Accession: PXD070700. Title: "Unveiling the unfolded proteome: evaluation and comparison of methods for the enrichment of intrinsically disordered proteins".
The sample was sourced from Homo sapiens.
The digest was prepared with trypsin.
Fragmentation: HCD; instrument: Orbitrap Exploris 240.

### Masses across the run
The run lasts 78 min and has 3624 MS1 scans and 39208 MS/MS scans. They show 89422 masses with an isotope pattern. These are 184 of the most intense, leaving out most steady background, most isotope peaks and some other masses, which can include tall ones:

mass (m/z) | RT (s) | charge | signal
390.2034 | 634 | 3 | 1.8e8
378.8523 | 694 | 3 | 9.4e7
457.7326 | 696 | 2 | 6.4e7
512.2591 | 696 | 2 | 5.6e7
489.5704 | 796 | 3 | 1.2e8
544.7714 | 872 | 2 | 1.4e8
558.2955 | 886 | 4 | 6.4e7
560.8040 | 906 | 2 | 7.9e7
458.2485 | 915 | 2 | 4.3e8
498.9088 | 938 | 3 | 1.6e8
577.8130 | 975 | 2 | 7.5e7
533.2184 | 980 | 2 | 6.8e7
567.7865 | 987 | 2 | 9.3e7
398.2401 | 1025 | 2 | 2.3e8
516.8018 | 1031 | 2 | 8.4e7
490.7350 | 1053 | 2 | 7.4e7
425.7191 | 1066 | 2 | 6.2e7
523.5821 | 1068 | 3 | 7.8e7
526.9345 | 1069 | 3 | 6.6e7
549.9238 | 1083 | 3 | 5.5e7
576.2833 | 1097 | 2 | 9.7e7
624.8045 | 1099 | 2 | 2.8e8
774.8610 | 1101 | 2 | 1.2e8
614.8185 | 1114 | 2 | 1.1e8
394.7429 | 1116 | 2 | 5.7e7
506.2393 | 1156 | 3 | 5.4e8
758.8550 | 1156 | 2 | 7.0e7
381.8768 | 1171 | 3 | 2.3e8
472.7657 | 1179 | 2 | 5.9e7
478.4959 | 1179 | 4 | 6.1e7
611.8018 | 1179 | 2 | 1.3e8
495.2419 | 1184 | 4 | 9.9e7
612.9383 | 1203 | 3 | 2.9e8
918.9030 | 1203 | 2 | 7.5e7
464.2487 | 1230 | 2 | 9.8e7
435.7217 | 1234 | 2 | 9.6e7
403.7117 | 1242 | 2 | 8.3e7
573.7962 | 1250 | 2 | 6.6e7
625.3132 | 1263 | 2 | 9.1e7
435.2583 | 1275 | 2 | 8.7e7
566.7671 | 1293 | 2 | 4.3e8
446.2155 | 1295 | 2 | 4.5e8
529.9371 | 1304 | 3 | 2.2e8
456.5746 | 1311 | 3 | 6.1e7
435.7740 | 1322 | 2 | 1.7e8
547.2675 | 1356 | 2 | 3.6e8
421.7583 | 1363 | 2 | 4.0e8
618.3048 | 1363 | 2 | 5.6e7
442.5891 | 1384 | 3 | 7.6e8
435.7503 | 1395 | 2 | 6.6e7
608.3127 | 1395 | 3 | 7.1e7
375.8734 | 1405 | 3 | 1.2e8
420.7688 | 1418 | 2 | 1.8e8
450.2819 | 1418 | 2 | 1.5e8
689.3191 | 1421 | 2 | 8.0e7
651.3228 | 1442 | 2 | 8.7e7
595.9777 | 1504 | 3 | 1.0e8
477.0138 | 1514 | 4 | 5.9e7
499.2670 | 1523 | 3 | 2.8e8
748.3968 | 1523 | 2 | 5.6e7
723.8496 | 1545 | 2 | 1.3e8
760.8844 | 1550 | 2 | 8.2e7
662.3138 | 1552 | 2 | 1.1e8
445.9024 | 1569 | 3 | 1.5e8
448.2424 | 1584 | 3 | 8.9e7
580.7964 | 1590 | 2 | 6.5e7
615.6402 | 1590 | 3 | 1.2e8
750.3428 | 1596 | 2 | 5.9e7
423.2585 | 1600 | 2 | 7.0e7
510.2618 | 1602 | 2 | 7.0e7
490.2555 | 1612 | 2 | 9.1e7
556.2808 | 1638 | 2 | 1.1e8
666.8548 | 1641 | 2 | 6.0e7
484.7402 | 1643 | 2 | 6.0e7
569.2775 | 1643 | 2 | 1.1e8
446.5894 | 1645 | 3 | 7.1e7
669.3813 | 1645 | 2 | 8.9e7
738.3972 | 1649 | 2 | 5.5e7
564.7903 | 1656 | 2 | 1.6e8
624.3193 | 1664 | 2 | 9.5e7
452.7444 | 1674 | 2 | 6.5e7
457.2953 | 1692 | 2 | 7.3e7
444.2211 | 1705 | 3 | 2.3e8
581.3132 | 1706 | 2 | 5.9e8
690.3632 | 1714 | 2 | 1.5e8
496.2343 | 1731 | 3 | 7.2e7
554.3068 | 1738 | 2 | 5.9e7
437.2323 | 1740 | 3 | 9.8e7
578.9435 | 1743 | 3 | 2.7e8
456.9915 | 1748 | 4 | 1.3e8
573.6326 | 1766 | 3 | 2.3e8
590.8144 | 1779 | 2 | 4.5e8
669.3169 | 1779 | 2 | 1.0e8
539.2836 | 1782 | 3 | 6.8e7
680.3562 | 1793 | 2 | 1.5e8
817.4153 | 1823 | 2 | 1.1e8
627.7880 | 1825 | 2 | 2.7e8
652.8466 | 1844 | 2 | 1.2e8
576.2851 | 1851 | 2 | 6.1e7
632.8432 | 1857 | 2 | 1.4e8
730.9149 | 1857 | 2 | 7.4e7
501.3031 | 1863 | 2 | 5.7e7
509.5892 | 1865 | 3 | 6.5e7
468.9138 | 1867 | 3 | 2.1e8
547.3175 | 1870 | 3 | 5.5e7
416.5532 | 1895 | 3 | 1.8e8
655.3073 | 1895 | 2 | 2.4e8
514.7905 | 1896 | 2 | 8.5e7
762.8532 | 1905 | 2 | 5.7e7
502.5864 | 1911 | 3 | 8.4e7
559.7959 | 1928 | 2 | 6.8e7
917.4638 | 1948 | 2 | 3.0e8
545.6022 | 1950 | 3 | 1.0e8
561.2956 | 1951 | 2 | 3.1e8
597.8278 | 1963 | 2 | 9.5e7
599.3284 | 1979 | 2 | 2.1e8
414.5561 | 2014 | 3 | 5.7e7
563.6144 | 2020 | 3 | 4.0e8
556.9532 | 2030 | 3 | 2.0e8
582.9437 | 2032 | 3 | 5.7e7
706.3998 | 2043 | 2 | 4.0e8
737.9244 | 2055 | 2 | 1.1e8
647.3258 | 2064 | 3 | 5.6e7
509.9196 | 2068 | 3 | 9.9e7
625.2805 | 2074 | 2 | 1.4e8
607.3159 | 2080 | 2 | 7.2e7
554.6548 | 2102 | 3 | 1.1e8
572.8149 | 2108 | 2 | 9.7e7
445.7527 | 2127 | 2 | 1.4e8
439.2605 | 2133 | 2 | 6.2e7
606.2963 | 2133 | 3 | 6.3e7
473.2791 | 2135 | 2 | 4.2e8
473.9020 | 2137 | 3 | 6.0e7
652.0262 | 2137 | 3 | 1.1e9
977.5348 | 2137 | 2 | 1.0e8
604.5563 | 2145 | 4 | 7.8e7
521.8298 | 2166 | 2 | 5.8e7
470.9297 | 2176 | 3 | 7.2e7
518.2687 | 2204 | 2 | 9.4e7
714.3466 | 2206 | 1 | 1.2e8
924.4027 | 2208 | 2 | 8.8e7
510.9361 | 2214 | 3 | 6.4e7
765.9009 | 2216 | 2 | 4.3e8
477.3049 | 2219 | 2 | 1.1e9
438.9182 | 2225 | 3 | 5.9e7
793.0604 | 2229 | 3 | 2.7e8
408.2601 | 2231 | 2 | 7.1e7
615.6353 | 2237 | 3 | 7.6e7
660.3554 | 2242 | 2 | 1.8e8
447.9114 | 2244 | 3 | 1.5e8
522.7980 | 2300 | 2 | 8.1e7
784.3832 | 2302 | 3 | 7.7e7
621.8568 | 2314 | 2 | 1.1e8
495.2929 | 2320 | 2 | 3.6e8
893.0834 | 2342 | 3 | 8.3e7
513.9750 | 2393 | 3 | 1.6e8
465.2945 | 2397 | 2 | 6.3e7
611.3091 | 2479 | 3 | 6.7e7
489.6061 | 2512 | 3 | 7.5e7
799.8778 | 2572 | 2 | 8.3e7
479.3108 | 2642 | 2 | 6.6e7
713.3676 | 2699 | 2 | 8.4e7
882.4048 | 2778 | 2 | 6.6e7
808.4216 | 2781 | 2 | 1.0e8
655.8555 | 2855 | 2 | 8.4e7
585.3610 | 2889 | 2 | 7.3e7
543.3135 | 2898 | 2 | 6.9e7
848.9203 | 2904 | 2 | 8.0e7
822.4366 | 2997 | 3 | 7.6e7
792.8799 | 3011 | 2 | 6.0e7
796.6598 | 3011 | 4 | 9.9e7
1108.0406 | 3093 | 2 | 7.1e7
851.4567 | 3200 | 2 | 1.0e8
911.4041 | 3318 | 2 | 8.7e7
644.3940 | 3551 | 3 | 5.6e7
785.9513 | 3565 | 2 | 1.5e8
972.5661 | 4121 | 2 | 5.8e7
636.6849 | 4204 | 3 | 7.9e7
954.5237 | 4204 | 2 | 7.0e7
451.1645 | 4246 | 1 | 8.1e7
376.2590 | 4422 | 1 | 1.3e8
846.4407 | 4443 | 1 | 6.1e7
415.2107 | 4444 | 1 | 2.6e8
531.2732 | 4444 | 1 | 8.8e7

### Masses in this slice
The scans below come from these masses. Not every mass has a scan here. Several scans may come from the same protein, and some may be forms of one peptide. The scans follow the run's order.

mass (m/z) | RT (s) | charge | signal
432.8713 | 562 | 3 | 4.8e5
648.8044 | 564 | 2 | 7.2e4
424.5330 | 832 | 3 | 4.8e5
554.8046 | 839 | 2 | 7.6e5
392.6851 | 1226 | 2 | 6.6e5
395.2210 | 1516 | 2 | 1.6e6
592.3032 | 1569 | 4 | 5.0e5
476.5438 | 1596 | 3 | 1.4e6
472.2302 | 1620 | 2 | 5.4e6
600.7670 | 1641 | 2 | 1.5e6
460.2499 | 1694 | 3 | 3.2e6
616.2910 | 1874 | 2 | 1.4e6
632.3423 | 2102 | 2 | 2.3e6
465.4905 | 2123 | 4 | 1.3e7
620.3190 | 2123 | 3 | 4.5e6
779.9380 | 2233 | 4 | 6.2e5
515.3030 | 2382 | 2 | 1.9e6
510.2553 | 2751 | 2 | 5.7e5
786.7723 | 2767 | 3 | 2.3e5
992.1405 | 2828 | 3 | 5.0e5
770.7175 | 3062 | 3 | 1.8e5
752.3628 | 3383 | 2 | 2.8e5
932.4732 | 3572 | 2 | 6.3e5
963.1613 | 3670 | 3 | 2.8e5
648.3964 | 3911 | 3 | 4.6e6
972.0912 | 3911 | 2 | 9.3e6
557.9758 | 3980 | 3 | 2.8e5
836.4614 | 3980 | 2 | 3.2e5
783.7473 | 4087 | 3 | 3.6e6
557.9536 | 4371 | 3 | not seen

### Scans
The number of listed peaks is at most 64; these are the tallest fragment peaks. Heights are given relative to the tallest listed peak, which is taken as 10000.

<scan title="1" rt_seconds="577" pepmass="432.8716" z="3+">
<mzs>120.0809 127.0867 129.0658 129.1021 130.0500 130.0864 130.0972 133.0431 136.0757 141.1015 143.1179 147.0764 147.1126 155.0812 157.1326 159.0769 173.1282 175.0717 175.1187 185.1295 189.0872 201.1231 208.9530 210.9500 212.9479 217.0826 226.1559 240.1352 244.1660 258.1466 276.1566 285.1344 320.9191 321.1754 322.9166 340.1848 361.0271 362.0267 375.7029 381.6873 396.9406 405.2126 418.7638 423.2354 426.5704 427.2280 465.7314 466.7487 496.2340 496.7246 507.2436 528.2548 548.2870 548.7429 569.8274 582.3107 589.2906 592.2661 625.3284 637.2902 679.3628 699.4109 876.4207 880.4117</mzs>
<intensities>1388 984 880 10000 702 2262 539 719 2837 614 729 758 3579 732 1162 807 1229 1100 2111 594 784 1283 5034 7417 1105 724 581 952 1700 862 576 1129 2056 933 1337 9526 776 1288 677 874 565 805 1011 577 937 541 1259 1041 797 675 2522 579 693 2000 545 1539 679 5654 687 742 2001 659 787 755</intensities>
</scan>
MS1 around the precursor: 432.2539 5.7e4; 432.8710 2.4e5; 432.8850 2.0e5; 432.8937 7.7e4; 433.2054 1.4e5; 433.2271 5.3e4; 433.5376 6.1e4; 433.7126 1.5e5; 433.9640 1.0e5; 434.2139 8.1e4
Proposed sequence: LSSEDKETMEK
Reliability: 99%
Source protein: Endoplasmic reticulum chaperone BiP (HSPA5, P11021)
Fragment assignments: y1+ at 147.1126, y2+ at 276.1566, y5+ at 637.2902, y7+ at 880.4117, y9++ at 548.7429, y10++ at 592.2661, b2+ at 201.1231, y1-H2O+ at 129.1021, y1-NH3+ at 130.0864, y2-H2O+ at 258.1466, y8-NH3++ at 496.7246, a2+ at 173.1282

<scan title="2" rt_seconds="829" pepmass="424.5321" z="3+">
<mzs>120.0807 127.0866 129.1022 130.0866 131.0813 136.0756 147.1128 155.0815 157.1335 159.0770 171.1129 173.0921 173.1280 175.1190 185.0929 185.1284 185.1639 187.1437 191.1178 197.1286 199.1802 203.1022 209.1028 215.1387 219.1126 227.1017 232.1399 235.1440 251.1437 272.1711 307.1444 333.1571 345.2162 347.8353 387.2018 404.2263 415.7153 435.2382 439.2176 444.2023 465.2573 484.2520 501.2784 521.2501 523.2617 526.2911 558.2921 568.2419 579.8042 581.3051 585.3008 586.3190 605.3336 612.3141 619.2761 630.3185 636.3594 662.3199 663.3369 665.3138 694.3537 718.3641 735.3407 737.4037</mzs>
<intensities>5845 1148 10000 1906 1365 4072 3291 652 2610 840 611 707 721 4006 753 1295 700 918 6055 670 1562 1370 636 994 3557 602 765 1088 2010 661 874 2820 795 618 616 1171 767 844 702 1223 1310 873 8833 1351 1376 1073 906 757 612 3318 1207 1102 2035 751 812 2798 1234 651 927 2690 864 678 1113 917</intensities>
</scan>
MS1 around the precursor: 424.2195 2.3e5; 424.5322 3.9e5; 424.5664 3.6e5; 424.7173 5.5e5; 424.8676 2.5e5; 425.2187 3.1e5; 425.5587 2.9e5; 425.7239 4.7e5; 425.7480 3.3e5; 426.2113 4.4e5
Proposed sequence: TEHAEFLHC[Carbamidomethyl]K
Reliability: 99%
Source protein: Dynamin-2 (DNM2, P50570)
Fragment assignments: y1+ at 147.1128, y2+ at 307.1444, y3+ at 444.2023, y8++ at 521.2501, y8+++ at 347.8353, b5+ at 568.2419, y1-H2O+ at 129.1022, y1-NH3+ at 130.0866, a2+ at 203.1022, imm. F at 120.0807

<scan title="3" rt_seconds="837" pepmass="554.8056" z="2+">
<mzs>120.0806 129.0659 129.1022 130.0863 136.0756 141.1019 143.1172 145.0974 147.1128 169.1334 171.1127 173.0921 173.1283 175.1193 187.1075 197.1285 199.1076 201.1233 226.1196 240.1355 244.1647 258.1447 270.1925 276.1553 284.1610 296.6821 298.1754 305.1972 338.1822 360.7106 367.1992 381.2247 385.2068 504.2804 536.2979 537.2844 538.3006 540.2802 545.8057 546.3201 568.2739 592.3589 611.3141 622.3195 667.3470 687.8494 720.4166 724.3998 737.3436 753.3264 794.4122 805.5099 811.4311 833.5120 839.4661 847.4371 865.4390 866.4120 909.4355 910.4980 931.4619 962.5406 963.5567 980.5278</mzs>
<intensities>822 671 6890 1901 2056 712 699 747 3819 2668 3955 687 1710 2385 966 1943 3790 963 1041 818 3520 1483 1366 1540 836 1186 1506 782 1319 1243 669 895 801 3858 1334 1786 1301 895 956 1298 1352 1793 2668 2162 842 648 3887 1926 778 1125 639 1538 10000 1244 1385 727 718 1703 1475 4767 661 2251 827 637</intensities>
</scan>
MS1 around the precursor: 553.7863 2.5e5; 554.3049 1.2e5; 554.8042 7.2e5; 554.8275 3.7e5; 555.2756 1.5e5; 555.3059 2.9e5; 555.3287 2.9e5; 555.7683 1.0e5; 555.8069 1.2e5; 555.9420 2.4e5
Proposed sequence: TPVSITEHPK
Reliability: 99%
Source protein: Cytoplasmic dynein 1 heavy chain 1 (DYNC1H1, Q14204)
Fragment assignments: y1+ at 147.1128, y2+ at 244.1647, y3+ at 381.2247, y5+ at 611.3141, y6+ at 724.3998, y7+ at 811.4311, y8+ at 910.4980, y9++ at 504.2804, b2+ at 199.1076, b3+ at 298.1754, b4+ at 385.2068, b8+ at 865.4390, y1-H2O+ at 129.1022, y1-NH3+ at 130.0863, y7-NH3+ at 794.4122, b4-H2O+ at 367.1992, b8-H2O+ at 847.4371, a2+ at 171.1127, internal PV-CO at 169.1334, internal SI-CO at 173.1283, internal VS at 187.1075, internal PV at 197.1285, internal SI at 201.1233, internal PVS at 284.1610
Probable co-eluting peptide: RLPPQQIEK (2+), giving b2+ at 270.1925, y2+ at 276.1553, b5+ at 592.3589, b6+ at 720.4166, y7+ at 839.4661, b8+ at 962.5406

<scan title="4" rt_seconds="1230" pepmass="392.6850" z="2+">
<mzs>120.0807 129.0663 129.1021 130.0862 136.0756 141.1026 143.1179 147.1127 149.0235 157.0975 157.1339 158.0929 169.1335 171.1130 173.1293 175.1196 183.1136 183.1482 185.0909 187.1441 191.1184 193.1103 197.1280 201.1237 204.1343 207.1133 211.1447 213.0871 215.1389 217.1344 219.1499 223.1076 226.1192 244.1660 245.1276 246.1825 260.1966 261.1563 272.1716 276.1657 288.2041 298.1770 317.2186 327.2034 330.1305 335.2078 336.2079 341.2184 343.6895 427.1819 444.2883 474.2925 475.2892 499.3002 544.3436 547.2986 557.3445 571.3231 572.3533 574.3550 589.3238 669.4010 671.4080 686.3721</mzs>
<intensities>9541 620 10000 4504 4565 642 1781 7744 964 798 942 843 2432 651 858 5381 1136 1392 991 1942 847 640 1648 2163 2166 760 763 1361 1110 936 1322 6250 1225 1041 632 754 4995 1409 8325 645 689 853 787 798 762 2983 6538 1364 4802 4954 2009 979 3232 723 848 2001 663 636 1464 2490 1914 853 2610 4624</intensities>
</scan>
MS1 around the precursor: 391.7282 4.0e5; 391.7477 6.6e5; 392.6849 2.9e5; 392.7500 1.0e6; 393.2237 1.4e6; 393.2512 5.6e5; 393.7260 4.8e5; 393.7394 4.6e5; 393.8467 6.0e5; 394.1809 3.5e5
Proposed sequence: YSC[Carbamidomethyl]GLGK
Reliability: 90%
Source protein: BEN domain-containing protein 4 (BEND4, Q6ZU67)
Fragment assignments: y1+ at 147.1127, y2+ at 204.1343, y3+ at 317.2186, y1-H2O+ at 129.1021, y1-NH3+ at 130.0862, a2+ at 223.1076, imm. Y at 136.0756

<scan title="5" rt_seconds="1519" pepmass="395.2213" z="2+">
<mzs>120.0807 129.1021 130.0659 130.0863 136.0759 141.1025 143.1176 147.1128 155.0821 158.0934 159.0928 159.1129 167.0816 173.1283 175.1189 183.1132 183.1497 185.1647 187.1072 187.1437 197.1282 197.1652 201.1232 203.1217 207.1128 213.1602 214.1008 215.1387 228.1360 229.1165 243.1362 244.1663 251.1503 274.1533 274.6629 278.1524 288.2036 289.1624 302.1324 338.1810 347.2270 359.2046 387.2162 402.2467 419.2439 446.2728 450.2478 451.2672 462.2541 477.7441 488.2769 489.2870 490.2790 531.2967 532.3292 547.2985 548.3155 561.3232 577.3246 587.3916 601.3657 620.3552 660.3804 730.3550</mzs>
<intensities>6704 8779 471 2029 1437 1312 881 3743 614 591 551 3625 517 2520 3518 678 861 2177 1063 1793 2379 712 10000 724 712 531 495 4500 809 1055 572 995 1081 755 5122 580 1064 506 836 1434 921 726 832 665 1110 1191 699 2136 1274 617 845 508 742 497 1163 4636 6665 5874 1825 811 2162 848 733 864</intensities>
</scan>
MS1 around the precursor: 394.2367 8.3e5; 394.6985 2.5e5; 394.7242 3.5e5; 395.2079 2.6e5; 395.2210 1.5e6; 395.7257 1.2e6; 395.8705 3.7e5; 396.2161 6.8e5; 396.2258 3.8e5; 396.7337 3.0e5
Proposed sequence: DIVDSIK
Reliability: 60%
Fragment assignments: y1+ at 147.1128, y3+ at 347.2270, y4+ at 462.2541, y5+ at 561.3232, b2+ at 229.1165, y1-H2O+ at 129.1021, y1-NH3+ at 130.0863, a2+ at 201.1232, internal VDS at 302.1324

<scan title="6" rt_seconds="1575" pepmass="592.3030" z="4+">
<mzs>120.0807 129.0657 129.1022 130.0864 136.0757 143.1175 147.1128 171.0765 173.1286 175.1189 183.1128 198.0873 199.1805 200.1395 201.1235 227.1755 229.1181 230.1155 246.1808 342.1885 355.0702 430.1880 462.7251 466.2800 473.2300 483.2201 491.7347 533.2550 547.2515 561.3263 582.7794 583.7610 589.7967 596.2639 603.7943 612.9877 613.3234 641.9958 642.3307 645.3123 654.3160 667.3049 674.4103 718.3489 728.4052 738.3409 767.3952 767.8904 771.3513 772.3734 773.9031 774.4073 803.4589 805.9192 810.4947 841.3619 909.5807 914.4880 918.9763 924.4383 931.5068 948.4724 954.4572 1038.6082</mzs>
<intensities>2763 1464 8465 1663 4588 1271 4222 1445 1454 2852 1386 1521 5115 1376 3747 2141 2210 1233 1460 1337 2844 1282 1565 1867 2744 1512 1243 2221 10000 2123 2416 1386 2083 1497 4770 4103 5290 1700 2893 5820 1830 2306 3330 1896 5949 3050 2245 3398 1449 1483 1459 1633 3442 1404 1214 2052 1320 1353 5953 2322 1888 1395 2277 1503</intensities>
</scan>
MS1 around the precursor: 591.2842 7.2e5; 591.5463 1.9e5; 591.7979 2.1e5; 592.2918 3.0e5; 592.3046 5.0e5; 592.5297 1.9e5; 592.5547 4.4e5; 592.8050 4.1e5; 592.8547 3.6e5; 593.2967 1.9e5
Proposed sequence: RGAGM[Oxidation]PGQHGQITQQELDTVVK
Reliability: 80%
Competing matches: RGAGMP[Oxidation]GQHGQITQQELDTVVK (20%)
The peaks do not settle the modification site.
Source protein: Protein ERGIC-53 (LMAN1, P49257)
Fragment assignments (top candidate): y1+ at 147.1128, y2+ at 246.1808, y3++ at 173.1286, y5+ at 561.3263, y6+ at 674.4103, y7+ at 803.4589, y8+ at 931.5068, b4+ at 342.1885, b8+ at 771.3513, b10++ at 483.2201, b11++ at 547.2515, b12++ at 603.7943, b13++ at 654.3160, b14++ at 718.3489, y1-H2O+ at 129.1022, y1-NH3+ at 130.0864, y8-NH3+ at 914.4880, b13-H2O++ at 645.3123

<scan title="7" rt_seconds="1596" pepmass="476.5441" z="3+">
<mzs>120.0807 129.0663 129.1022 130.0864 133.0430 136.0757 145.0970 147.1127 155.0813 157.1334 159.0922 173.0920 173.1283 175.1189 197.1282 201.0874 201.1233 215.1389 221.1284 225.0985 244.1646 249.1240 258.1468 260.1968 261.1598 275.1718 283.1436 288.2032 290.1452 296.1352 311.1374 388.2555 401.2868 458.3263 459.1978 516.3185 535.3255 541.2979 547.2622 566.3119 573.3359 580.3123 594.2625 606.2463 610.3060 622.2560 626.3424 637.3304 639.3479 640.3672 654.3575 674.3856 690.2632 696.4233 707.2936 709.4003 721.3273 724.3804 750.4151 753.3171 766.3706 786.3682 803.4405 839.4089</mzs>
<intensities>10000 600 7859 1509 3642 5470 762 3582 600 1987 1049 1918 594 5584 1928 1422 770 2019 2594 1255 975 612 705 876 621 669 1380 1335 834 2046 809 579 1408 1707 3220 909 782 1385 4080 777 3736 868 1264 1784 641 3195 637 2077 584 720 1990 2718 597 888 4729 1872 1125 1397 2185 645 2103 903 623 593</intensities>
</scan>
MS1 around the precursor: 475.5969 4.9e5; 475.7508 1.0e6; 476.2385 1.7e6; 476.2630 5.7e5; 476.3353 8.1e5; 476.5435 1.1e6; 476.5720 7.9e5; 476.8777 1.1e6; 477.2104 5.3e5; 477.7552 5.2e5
Proposed sequence: SHAYYVC[Carbamidomethyl]AWDR
Reliability: 99%
Source protein: Myeloid-associated differentiation marker (MYADM, Q96S97)
Fragment assignments: y1+ at 175.1189, y2+ at 290.1452, y4+ at 547.2622, y5+ at 707.2936, b2+ at 225.0985, b3+ at 296.1352, b4+ at 459.1978, b5+ at 622.2560, b6+ at 721.3273, y5-NH3+ at 690.2632, a5+ at 594.2625, imm. C(cam) at 133.0430, imm. Y at 136.0757, imm. W at 159.0922

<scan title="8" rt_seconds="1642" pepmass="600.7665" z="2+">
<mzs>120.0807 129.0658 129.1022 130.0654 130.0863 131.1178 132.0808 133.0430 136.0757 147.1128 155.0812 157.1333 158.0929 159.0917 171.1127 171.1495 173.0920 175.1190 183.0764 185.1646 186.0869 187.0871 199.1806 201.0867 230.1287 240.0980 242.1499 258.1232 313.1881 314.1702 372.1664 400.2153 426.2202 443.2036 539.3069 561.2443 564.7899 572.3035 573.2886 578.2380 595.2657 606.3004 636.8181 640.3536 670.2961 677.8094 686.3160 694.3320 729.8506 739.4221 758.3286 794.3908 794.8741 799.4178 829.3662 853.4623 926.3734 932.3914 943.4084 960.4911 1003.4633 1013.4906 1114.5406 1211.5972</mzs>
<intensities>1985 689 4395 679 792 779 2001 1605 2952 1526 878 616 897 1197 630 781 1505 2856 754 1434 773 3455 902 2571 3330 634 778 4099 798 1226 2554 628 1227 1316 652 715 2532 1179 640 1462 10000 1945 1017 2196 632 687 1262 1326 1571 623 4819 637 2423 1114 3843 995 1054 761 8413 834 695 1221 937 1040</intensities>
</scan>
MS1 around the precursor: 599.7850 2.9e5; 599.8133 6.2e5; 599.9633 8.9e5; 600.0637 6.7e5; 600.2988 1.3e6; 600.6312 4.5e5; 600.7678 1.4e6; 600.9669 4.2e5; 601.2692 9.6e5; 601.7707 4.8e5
Proposed sequence: AWNAYPYC[Carbamidomethyl]R
Reliability: 99%
Source protein: Phosphatidylinositol transfer protein beta isoform (PITPNB, P48739) (or a close relative)
Fragment assignments: y1+ at 175.1190, y4+ at 595.2657, y5+ at 758.3286, y6+ at 829.3662, y7+ at 943.4084, b2+ at 258.1232, b3+ at 372.1664, b4+ at 443.2036, y1-NH3+ at 158.0929, y4-NH3+ at 578.2380, y7-NH3+ at 926.3734, a2+ at 230.1287, internal NA at 186.0869, imm. C(cam) at 133.0430, imm. Y at 136.0757, imm. W at 159.0917
Probable co-eluting peptide: EALIC[Carbamidomethyl]PTC[Carbamidomethyl]NVTIHNR (3+), giving b2+ at 201.0867, b3+ at 314.1702, y3+ at 426.2202, y4+ at 539.3069, y5+ at 640.3536, y6+ at 739.4221, y7+ at 853.4623, y8+ at 1013.4906, y9+ at 1114.5406, y10+ at 1211.5972

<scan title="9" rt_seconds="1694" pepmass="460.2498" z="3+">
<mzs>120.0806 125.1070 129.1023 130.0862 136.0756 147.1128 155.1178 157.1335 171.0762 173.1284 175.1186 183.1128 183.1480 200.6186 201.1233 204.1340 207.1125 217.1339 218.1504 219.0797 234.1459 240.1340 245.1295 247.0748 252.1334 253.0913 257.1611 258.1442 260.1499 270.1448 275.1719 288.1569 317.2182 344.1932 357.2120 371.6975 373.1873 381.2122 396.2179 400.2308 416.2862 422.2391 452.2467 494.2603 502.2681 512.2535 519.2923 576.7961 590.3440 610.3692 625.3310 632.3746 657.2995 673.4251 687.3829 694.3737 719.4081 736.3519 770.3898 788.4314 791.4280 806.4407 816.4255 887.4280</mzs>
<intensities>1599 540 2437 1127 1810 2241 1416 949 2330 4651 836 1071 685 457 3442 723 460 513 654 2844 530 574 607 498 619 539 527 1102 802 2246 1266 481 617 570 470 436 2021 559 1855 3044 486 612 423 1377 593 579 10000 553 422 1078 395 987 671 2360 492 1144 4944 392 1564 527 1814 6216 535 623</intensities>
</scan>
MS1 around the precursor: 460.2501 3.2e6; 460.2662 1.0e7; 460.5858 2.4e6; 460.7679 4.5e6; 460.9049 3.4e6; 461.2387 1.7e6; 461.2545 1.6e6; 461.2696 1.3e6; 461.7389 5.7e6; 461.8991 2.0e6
Proposed sequence: KQYVLENKNDK
Reliability: 98%
Source protein: DBF4-type zinc finger-containing protein 2 (ZDBF2, Q9HCK1)
Fragment assignments: y1+ at 147.1128, b2+ at 257.1611, b4+ at 519.2923, b4++ at 260.1499, b5+ at 632.3746, b6++ at 381.2122, y1-H2O+ at 129.1023, y1-NH3+ at 130.0862, b2-NH3+ at 240.1340, b2-H2O++ at 120.0806, b4-NH3+ at 502.2681, imm. Y at 136.0756
Probable co-eluting peptide: LSSLPFQK (2+), giving b2+ at 201.1233, y2+ at 275.1719, b3+ at 288.1569, y3+ at 422.2391, y6+ at 719.4081, y7+ at 806.4407

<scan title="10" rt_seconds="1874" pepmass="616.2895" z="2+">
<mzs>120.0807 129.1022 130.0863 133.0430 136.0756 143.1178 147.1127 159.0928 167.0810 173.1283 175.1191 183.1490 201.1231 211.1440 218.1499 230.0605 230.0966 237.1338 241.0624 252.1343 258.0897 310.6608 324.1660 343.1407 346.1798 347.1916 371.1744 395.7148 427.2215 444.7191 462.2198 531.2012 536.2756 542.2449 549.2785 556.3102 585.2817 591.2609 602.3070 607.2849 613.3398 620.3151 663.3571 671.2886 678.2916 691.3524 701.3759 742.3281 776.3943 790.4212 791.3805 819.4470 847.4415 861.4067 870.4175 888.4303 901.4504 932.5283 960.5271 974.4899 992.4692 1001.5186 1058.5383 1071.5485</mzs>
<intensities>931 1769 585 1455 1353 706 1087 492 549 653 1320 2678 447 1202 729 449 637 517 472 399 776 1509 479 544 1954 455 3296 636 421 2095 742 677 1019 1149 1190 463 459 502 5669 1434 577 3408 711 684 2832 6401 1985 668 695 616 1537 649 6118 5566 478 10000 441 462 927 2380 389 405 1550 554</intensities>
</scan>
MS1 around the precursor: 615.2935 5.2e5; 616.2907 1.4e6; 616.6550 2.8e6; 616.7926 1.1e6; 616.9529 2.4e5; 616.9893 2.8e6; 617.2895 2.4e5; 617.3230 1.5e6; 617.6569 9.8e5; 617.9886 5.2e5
Proposed sequence: C[Carbamidomethyl]PIC[Carbamidomethyl]VPC[Carbamidomethyl]GLR
Reliability: 99%
Source protein: Exportin-5 (XPO5, Q9HAV4)
Fragment assignments: y1+ at 175.1191, y5+ at 602.3070, y6+ at 701.3759, y7+ at 861.4067, y8+ at 974.4899, y9+ at 1071.5485, y9++ at 536.2756, b2+ at 258.0897, b3+ at 371.1744, b4+ at 531.2012, y5-NH3+ at 585.2817, a1+ at 133.0430, a2+ at 230.0966, parent-H2O++ at 607.2849
Probable co-eluting peptide: HVSPAGAAVGIPLSEDEAK (3+), giving y1+ at 147.1127, y2+ at 218.1499, b2+ at 237.1338, b3+ at 324.1660, y3+ at 347.1916, y4+ at 462.2198, b6+ at 549.2785, y5+ at 591.2609, b7+ at 620.3151, y6+ at 678.2916, b8+ at 691.3524, b9+ at 790.4212, y7+ at 791.3805, b10+ at 847.4415, y8+ at 888.4303, b11+ at 960.5271, y9+ at 1001.5186, y10+ at 1058.5383

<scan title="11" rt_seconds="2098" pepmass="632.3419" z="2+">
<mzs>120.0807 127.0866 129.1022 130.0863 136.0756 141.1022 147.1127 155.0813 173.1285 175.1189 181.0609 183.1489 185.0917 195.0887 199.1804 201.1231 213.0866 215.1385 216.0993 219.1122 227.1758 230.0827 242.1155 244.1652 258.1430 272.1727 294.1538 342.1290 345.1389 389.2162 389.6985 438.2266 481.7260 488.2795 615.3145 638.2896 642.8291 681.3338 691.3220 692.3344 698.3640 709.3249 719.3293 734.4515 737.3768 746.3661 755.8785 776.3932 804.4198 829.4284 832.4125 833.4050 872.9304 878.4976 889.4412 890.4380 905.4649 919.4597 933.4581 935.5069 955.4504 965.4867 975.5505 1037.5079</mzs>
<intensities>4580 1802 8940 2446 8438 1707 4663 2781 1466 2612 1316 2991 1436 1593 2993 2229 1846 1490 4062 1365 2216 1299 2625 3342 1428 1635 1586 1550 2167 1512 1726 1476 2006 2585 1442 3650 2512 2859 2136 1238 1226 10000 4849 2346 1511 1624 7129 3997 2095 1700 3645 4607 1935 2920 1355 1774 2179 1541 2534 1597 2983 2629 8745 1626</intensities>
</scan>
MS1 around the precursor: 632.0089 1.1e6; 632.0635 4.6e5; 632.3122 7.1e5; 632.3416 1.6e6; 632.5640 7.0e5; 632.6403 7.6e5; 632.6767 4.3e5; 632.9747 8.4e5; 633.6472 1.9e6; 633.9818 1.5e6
Proposed sequence: LLFNPSGPYQK
Reliability: 99%
Source protein: Chemokine-like factor (CKLF, Q9UBR5)
Fragment assignments: y1+ at 147.1127, y3+ at 438.2266, y7+ at 776.3932, y8+ at 890.4380, y9+ at 1037.5079, b2+ at 227.1758, b4+ at 488.2795, y1-H2O+ at 129.1022, y1-NH3+ at 130.0863, y2-NH3+ at 258.1430, a2+ at 199.1804, internal PSG at 242.1155, imm. F at 120.0807, imm. Y at 136.0756

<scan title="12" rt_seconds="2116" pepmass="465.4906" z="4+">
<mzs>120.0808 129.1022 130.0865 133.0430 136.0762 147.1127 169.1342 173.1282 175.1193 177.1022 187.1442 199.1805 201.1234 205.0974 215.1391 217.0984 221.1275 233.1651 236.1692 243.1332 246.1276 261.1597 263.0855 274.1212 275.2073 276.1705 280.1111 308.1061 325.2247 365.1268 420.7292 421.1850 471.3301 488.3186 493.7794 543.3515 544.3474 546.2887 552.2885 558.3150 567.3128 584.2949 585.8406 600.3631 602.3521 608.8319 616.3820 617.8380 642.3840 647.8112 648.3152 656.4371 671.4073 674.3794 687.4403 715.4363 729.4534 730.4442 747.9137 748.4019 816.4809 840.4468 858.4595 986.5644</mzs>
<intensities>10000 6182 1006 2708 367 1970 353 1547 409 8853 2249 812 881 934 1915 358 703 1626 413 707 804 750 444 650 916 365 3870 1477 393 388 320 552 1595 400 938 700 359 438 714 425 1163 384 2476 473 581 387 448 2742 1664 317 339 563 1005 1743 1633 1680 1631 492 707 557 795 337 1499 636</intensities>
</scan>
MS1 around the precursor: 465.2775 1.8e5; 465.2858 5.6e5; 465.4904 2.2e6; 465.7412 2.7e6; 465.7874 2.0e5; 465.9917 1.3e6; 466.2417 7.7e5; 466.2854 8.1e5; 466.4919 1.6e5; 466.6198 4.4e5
Proposed sequence: GFC[Carbamidomethyl]FITFKEEEPVKK
Reliability: 99%
Source protein: Heterogeneous nuclear ribonucleoprotein D0 (HNRNPD, Q14103)
Fragment assignments: y1+ at 147.1127, y2+ at 275.2073, y4+ at 471.3301, y4++ at 236.1692, y7+ at 858.4595, y8++ at 493.7794, y9++ at 567.3128, y10++ at 617.8380, y11++ at 674.3794, y12++ at 747.9137, y13+++ at 552.2885, b2+ at 205.0974, b3+ at 365.1268, y1-H2O+ at 129.1022, y1-NH3+ at 130.0865, y7-H2O+ at 840.4468, y7-H2O++ at 420.7292, y10-H2O++ at 608.8319, a2+ at 177.1022, internal IT-CO at 187.1442, internal IT at 215.1391, internal FI-CO at 233.1651, internal FI at 261.1597, internal FK at 276.1705, internal FC[Carbamidomethyl]-CO at 280.1111, internal FC[Carbamidomethyl] at 308.1061, internal PVK at 325.2247, imm. F at 120.0808, imm. C(cam) at 133.0430

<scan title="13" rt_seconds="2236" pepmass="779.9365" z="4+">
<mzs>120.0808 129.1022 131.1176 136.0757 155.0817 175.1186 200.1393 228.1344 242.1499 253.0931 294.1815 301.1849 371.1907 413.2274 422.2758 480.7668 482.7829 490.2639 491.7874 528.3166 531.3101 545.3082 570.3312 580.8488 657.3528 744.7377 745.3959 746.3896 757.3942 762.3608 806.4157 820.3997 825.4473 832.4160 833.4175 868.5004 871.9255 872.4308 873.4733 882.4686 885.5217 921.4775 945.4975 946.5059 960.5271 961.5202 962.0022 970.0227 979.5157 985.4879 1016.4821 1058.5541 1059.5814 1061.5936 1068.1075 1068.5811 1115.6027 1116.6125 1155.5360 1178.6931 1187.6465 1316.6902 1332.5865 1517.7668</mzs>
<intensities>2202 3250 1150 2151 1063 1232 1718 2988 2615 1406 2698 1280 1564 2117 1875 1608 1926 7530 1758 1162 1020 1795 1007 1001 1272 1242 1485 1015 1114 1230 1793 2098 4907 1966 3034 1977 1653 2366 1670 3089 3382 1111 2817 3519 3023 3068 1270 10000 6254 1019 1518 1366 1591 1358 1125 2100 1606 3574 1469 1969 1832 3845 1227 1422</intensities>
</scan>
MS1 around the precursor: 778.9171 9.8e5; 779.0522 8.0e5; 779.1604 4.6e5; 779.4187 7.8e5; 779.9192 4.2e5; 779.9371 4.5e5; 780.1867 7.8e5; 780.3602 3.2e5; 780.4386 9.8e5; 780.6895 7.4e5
Proposed sequence: QVIKPTFAPPVPPVKPGAGAANPGPAEGAVGPK
Reliability: 90%
Source protein: Disintegrin and metalloproteinase domain-containing protein 8 (ADAM8, P78325)
Fragment assignments: y3+ at 301.1849, y6+ at 528.3166, y7+ at 657.3528, y9+ at 825.4473, y9++ at 413.2274, y10+ at 882.4686, y11+ at 979.5157, y11++ at 490.2639, y18+ at 1517.7668, y22++ at 970.0227, y25++ at 1116.6125, y25+++ at 744.7377, b2+ at 228.1344, b8+ at 885.5217, b9++ at 491.7874, b11+ at 1178.6931, y1-H2O+ at 129.1022, y11-H2O+ at 961.5202, y24-NH3++ at 1059.5814, b8-NH3+ at 868.5004, b9-H2O++ at 482.7829, b10-H2O++ at 531.3101, b11-H2O++ at 580.8488, a2+ at 200.1393, internal PG at 155.0817, internal PPV at 294.1815, internal PPVK at 422.2758, imm. F at 120.0808
Probable co-eluting peptide: LQEAGILSAEELQR (2+), giving y1+ at 175.1186, b2+ at 242.1499, b3+ at 371.1907, y4+ at 545.3082, y7+ at 832.4160, y8+ at 945.4975, y10+ at 1115.6027

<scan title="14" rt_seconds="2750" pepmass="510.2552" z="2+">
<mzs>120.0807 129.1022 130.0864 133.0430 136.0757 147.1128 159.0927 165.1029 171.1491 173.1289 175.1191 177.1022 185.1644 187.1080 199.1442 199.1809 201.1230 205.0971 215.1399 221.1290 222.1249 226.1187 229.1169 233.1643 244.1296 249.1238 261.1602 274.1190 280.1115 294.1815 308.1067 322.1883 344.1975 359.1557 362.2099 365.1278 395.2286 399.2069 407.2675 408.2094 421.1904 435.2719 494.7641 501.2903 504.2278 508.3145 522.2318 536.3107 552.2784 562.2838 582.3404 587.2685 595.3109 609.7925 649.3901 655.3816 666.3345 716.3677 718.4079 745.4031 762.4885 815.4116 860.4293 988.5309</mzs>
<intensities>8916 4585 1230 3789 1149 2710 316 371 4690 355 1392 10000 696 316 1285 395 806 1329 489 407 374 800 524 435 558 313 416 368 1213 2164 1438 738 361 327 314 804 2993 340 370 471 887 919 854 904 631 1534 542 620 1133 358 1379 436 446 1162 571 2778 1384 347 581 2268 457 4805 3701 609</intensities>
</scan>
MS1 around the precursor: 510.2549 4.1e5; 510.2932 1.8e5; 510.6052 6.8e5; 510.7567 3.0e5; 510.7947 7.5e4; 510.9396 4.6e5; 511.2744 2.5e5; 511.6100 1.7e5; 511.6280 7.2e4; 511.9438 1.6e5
Compared with scan 12, the neutral mass is about 839.44 Da lighter. Shared peaks include scan 12's b2+, b3+ and y1+.
Proposed sequence: GFC[Carbamidomethyl]FITFK
Reliability: 99%
Source protein: Heterogeneous nuclear ribonucleoprotein D0 (HNRNPD, Q14103)
Fragment assignments: y1+ at 147.1128, y2+ at 294.1815, y3+ at 395.2286, y4+ at 508.3145, y5+ at 655.3816, y6+ at 815.4116, y6++ at 408.2094, b2+ at 205.0971, b3+ at 365.1278, y1-H2O+ at 129.1022, y1-NH3+ at 130.0864, y6-H2O++ at 399.2069, a2+ at 177.1022, internal IT at 215.1399, internal TF-CO at 221.1290, internal FI-CO at 233.1643, internal TF at 249.1238, internal FI at 261.1602, internal FC[Carbamidomethyl]-CO at 280.1115, internal FC[Carbamidomethyl] at 308.1067, internal FIT-H2O at 344.1975, internal FIT at 362.2099, internal C[Carbamidomethyl]FI at 421.1904, imm. F at 120.0807, imm. C(cam) at 133.0430
Probable co-eluting peptide: VVLDDKDYFLFR (3+), giving y1+ at 175.1191, b2+ at 199.1442, y2+ at 322.1883, y3+ at 435.2719, y4+ at 582.3404, y5+ at 745.4031, y6+ at 860.4293, y7+ at 988.5309

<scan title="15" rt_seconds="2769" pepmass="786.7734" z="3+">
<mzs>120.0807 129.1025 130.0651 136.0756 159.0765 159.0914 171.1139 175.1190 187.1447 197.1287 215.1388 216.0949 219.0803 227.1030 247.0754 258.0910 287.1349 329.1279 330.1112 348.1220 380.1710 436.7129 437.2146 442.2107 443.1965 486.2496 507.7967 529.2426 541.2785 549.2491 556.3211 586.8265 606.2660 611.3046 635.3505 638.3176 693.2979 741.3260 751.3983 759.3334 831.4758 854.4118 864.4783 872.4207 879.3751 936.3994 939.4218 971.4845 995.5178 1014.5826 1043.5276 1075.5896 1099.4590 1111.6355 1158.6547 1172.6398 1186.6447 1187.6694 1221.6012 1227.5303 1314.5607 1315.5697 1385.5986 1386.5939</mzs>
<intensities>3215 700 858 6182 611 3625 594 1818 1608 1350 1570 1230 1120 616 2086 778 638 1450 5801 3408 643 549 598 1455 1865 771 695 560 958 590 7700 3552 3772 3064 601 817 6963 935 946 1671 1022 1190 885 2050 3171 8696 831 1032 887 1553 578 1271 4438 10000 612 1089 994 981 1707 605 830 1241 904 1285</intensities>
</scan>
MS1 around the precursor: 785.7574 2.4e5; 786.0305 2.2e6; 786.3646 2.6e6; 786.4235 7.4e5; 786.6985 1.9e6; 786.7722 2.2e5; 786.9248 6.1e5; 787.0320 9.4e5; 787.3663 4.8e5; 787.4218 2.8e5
Proposed sequence: RPPPAPPVTVSSPPFPVPVYTR
Reliability: 60%
Source protein: Disintegrin and metalloproteinase domain-containing protein 8 (ADAM8, P78325), if the peptide is right
Fragment assignments: y1+ at 175.1190, y5+ at 635.3505, y7+ at 831.4758, y9+ at 1075.5896, y10+ at 1172.6398, y10++ at 586.8265, b12+ at 1186.6447, a12+ at 1158.6547, imm. F at 120.0807, imm. Y at 136.0756

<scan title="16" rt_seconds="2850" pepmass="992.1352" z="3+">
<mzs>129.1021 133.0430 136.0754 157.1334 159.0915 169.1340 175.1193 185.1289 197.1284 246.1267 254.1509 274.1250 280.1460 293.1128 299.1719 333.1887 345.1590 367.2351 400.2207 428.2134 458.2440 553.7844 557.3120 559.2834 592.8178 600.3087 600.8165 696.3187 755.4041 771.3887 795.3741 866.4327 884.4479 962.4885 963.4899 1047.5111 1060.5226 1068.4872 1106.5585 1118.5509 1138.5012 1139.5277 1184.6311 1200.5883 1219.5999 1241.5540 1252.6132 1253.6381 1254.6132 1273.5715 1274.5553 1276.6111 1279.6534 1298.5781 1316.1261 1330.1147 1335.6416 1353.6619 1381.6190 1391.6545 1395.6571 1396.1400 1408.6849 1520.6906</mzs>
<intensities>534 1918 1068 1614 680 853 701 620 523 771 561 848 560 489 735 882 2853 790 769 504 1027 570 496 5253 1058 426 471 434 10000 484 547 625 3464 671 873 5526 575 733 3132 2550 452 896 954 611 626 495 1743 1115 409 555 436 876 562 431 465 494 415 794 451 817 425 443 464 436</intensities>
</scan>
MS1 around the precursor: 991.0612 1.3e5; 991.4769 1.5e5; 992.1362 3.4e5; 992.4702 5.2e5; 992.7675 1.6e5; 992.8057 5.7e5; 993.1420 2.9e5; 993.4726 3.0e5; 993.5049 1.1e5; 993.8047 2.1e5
Proposed sequence: AIC[Carbamidomethyl]IVDVC[Carbamidomethyl]HALTTEDGTAYEPVPEGTR
Reliability: 99%
Source protein: Disintegrin and metalloproteinase domain-containing protein 8 (ADAM8, P78325)
Fragment assignments: y1+ at 175.1193, y3+ at 333.1887, y5+ at 559.2834, y5++ at 280.1460, y7+ at 755.4041, y8+ at 884.4479, y9+ at 1047.5111, y10+ at 1118.5509, y11+ at 1219.5999, y12+ at 1276.6111, y13+ at 1391.6545, y13++ at 696.3187, y14+ at 1520.6906, y25++ at 1395.6571, b2+ at 185.1289, b3+ at 345.1590, b4+ at 458.2440, b5+ at 557.3120, b9+ at 1068.4872, b10+ at 1139.5277, b11+ at 1252.6132, b12+ at 1353.6619, y8-H2O+ at 866.4327, b12-H2O+ at 1335.6416, a2+ at 157.1334, internal PV-CO at 169.1340, internal PV at 197.1284, internal YE at 293.1128, imm. C(cam) at 133.0430, imm. Y at 136.0754

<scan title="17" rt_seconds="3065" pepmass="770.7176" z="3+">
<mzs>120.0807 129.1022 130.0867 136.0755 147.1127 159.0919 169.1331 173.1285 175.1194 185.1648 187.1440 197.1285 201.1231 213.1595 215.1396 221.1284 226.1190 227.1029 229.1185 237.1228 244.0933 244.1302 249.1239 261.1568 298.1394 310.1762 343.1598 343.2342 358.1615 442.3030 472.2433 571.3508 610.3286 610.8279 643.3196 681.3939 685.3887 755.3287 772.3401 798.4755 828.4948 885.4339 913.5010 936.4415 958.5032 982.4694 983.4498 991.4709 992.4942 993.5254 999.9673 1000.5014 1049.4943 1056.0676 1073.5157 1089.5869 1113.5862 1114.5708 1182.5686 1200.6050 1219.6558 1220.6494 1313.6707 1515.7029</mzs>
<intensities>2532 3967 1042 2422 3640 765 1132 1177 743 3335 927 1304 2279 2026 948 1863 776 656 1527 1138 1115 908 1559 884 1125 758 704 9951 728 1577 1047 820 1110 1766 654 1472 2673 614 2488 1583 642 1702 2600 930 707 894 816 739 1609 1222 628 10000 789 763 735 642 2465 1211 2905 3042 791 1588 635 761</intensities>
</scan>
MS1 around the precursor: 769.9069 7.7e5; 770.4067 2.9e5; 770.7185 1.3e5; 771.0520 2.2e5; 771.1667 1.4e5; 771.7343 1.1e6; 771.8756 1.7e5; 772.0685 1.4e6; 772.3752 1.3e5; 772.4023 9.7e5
Proposed sequence: LVVEEYYEVLDHC[Carbamidomethyl]SSILNK
Reliability: 90%
Source protein: AH receptor-interacting protein (AIP, O00170)
Fragment assignments: y1+ at 147.1127, y2+ at 261.1568, y9+ at 1073.5157, y11++ at 643.3196, y16++ at 999.9673, y17++ at 1049.4943, b2+ at 213.1595, y1-H2O+ at 129.1022, y1-NH3+ at 130.0867, y2-NH3+ at 244.1302, a2+ at 185.1648, imm. Y at 136.0755

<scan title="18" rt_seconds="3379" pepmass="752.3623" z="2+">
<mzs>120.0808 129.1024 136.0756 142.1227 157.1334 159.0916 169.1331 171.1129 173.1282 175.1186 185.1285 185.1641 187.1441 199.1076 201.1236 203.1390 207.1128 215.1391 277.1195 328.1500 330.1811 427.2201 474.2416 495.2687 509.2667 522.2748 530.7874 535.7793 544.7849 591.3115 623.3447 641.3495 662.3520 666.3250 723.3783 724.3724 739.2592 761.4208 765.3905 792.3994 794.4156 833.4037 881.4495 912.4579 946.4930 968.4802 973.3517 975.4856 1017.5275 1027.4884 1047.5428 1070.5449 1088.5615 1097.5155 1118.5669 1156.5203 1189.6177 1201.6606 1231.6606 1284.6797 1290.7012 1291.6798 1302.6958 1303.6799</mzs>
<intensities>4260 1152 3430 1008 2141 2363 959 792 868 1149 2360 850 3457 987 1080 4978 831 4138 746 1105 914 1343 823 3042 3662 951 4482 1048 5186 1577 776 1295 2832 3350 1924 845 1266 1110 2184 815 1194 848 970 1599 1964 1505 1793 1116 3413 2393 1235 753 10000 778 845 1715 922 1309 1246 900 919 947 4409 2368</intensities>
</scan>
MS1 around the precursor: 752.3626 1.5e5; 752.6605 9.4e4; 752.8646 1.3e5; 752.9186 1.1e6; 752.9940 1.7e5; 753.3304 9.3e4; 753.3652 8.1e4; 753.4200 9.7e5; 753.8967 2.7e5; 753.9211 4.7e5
Proposed sequence: LSFEDFVTMTASR
Reliability: 99%
Source protein: Peflin (PEF1, Q9UBV8)
Fragment assignments: y1+ at 175.1186, y6+ at 666.3250, y7+ at 765.3905, y8+ at 912.4579, y9+ at 1027.4884, y10+ at 1156.5203, b2+ at 201.1236, b3-H2O+ at 330.1811, a2+ at 173.1282, imm. F at 120.0808

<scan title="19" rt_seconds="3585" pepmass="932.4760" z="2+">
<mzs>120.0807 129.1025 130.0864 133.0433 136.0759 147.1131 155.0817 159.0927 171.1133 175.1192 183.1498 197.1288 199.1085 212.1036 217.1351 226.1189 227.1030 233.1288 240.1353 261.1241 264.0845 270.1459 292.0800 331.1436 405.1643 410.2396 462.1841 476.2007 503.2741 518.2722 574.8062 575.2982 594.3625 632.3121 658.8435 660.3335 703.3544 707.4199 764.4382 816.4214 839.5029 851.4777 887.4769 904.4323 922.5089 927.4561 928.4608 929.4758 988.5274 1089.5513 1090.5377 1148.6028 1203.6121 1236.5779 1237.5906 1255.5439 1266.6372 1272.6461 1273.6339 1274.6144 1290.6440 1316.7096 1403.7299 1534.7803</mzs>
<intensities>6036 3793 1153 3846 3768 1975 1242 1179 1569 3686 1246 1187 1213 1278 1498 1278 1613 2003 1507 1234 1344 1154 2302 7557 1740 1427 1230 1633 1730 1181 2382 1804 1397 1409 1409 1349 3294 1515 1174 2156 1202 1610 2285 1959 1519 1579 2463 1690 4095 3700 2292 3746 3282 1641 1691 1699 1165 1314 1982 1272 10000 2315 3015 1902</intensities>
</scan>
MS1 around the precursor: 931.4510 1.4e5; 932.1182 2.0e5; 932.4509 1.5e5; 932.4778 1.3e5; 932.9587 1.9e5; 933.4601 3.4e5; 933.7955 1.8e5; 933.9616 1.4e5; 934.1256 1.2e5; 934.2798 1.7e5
Proposed sequence: LESWKEGPYTVDAIQK
Reliability: 50%
Source protein: Dystrophin (DMD, P11532), if the peptide is right
Fragment assignments: y1+ at 147.1131, y13+ at 1534.7803, b8+ at 927.4561, b9+ at 1090.5377, b11+ at 1290.6440, y1-H2O+ at 129.1025, y1-NH3+ at 130.0864, y11-NH3+ at 1203.6121, b11-H2O+ at 1272.6461, b11-NH3+ at 1273.6339, imm. Y at 136.0759, imm. W at 159.0927

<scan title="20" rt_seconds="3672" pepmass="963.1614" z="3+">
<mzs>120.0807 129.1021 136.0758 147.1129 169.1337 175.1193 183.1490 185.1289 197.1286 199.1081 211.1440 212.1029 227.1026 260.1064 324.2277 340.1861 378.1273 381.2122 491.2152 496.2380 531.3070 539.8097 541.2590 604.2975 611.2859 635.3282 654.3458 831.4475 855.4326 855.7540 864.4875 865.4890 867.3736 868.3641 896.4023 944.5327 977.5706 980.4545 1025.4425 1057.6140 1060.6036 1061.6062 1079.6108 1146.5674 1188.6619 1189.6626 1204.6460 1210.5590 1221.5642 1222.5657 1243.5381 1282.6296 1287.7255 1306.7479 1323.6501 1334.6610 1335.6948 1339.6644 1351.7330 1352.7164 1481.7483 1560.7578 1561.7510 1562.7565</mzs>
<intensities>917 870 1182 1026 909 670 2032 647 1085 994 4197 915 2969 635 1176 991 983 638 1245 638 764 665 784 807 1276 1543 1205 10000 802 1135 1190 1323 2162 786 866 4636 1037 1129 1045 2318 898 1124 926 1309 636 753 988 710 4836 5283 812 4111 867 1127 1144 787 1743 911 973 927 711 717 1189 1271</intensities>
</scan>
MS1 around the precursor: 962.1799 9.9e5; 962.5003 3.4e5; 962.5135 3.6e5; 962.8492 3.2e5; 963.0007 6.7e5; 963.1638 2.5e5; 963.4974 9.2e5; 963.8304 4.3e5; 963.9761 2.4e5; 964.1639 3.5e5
Proposed sequence: LPIPESQVITINPELPVEEAAEDYAK + a sodium ion in place of a proton (+21.982 Da) (site open)
Reliability: 40%
Source protein: 6-phosphogluconolactonase (PGLS, O95336), if the peptide is right
Fragment assignments: y1+ at 147.1129, y3+ at 381.2122, y4+ at 496.2380, y8+ at 896.4023, y9+ at 1025.4425, y11+ at 1221.5642, y11++ at 611.2859, y12+ at 1334.6610, y23++ at 1282.6296, b2+ at 211.1440, b3+ at 324.2277, b8+ at 864.4875, b9+ at 977.5706, y1-H2O+ at 129.1021, b10-H2O+ at 1060.6036, b12-H2O+ at 1287.7255, a2+ at 183.1490, internal IPE at 340.1861, internal PESQV at 541.2590, internal PESQVI at 654.3458, imm. Y at 136.0758, b10-H2O+ M+1 at 1061.6062, y11+ M+1 at 1222.5657

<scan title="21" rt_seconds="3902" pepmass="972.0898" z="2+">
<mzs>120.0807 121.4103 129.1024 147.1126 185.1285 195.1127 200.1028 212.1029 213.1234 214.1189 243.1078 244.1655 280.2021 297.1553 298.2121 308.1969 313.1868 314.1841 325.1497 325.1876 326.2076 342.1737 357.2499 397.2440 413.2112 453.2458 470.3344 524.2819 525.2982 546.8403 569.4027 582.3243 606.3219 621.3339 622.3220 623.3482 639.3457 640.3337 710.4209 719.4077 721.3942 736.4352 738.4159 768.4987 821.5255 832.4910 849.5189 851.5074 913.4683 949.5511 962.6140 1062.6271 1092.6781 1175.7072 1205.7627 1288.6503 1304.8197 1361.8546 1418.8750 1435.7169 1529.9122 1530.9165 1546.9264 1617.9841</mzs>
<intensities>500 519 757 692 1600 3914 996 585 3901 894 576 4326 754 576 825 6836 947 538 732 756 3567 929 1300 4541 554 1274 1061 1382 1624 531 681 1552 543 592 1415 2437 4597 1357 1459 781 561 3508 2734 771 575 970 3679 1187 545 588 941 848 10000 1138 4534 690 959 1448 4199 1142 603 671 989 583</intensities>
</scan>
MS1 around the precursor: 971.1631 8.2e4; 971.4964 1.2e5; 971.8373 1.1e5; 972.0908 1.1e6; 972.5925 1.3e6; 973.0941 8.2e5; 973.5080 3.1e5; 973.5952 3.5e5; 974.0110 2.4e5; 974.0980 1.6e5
Proposed sequence: TPVVLKATAGLRLLPEHK
Reliability: 90%
Source protein: Nucleoside diphosphate phosphatase ENTPD5 (ENTPD5, O75356)
Fragment assignments: y1+ at 147.1126, y3+ at 413.2112, y5+ at 623.3482, y6+ at 736.4352, y9+ at 1062.6271, y14+ at 1546.9264, b4+ at 397.2440, y1-H2O+ at 129.1024, y5-NH3+ at 606.3219, y6-NH3+ at 719.4077, y14-NH3+ at 1529.9122, y14-NH3+ M+1 at 1530.9165

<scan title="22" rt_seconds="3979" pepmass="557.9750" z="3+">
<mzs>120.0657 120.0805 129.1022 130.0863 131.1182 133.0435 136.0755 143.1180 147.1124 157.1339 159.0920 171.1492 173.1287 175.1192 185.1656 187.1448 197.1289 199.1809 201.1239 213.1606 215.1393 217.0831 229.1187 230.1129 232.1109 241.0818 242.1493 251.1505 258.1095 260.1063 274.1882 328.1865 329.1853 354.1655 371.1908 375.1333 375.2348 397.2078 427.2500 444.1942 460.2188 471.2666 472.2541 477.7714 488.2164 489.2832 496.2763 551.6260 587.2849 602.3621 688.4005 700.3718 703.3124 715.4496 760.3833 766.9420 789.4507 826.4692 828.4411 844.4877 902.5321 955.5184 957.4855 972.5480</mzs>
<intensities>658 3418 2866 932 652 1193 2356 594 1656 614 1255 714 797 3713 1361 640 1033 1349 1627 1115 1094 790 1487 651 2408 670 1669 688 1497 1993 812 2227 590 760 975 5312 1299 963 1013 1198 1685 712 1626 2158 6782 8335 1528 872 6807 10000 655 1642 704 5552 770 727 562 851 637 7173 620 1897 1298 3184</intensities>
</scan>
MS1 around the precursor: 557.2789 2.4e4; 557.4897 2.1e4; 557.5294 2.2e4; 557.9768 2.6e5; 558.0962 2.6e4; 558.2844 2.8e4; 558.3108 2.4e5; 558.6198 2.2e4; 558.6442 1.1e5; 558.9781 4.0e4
Proposed sequence: C[Carbamidomethyl]VDLVIQELINTVR
Reliability: 99%
Source protein: Dynamin-2 (DNM2, P50570)
Fragment assignments: y1+ at 175.1192, y2+ at 274.1882, y3+ at 375.2348, y4+ at 489.2832, y5+ at 602.3621, y6+ at 715.4496, y7+ at 844.4877, y8+ at 972.5480, b2+ at 260.1063, b3+ at 375.1333, b4+ at 488.2164, b5+ at 587.2849, b6+ at 700.3718, y4-H2O+ at 471.2666, y4-NH3+ at 472.2541, y7-H2O+ at 826.4692, y8-NH3+ at 955.5184, y8-H2O++ at 477.7714, a1+ at 133.0435, a2+ at 232.1109, internal TV-CO at 173.1287, internal LV-CO at 185.1656, internal TV at 201.1239, internal LV at 213.1606, internal DL at 229.1187, internal QE-CO at 230.1129, internal IQ at 242.1493, internal QE at 258.1095, internal VDL at 328.1865, internal IQE at 371.1908

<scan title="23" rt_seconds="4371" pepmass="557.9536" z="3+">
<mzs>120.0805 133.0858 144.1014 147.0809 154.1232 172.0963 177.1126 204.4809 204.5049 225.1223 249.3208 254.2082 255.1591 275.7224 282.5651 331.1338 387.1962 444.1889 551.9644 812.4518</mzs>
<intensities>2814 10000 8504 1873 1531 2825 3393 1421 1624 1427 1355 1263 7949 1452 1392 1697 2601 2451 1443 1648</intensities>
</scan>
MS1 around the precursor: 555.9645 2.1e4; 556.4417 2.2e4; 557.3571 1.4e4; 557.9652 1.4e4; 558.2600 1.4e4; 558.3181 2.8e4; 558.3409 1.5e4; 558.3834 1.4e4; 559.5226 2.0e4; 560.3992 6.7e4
Proposed sequence: unidentified

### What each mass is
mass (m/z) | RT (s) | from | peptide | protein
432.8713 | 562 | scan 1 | LSSEDKETMEK | HSPA5
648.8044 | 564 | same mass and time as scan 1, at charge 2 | LSSEDKETMEK | HSPA5
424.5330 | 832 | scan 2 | TEHAEFLHC[Carbamidomethyl]K | DNM2
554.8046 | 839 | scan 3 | TPVSITEHPK | DYNC1H1
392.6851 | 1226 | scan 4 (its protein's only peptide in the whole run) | YSC[Carbamidomethyl]GLGK | BEND4 (rests on one peptide)
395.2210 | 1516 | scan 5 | DIVDSIK (uncertain) | -
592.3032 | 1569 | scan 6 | RGAGM[Oxidation]PGQHGQITQQELDTVVK (site uncertain) | LMAN1
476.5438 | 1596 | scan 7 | SHAYYVC[Carbamidomethyl]AWDR | MYADM
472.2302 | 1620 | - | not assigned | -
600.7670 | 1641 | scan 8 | AWNAYPYC[Carbamidomethyl]R | PITPNB (or a close relative)
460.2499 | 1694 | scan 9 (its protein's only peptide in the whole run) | KQYVLENKNDK | ZDBF2 (rests on one peptide)
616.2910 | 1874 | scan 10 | C[Carbamidomethyl]PIC[Carbamidomethyl]VPC[Carbamidomethyl]GLR | XPO5
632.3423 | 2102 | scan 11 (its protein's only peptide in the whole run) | LLFNPSGPYQK | CKLF (rests on one peptide)
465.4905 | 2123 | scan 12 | GFC[Carbamidomethyl]FITFKEEEPVKK | HNRNPD
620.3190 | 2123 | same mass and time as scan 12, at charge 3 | GFC[Carbamidomethyl]FITFKEEEPVKK | HNRNPD
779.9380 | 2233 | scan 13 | QVIKPTFAPPVPPVKPGAGAANPGPAEGAVGPK | ADAM8
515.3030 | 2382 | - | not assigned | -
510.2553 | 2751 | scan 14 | GFC[Carbamidomethyl]FITFK | HNRNPD
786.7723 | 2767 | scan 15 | RPPPAPPVTVSSPPFPVPVYTR (uncertain) | ADAM8, if the peptide is right
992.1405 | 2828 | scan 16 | AIC[Carbamidomethyl]IVDVC[Carbamidomethyl]HALTTEDGTAYEPVPEGTR | ADAM8
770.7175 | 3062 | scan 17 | LVVEEYYEVLDHC[Carbamidomethyl]SSILNK | AIP
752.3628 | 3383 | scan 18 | LSFEDFVTMTASR | PEF1
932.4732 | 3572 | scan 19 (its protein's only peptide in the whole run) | LESWKEGPYTVDAIQK (only a guess) | DMD, if the peptide is right (rests on one peptide)
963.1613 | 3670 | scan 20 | LPIPESQVITINPELPVEEAAEDYAK with a sodium ion in place of a proton (+21.982 Da); the site is not settled (only a guess) | PGLS, if the peptide is right
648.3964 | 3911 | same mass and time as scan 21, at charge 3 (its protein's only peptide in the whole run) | TPVVLKATAGLRLLPEHK | ENTPD5 (rests on one peptide)
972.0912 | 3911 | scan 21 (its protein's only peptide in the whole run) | TPVVLKATAGLRLLPEHK | ENTPD5 (rests on one peptide)
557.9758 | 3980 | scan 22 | C[Carbamidomethyl]VDLVIQELINTVR | DNM2
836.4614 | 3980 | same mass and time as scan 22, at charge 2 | C[Carbamidomethyl]VDLVIQELINTVR | DNM2
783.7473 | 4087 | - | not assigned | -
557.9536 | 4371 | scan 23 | not assigned | -

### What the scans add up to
- Scans 2 and 22: 2 peptides of Dynamin-2 (DNM2, P50570). These scans cover residues 78-87 and 427-440 of its 870 residues.
- Scans 12 and 14: 2 peptides of Heterogeneous nuclear ribonucleoprotein D0 (HNRNPD, Q14103). These scans cover residues 224-238 of its 355 residues.
- Scans 13 and 16: 2 peptides of Disintegrin and metalloproteinase domain-containing protein 8 (ADAM8, P78325). These scans cover residues 564-590 and 773-805 of its 824 residues. Scan 15 may belong here too.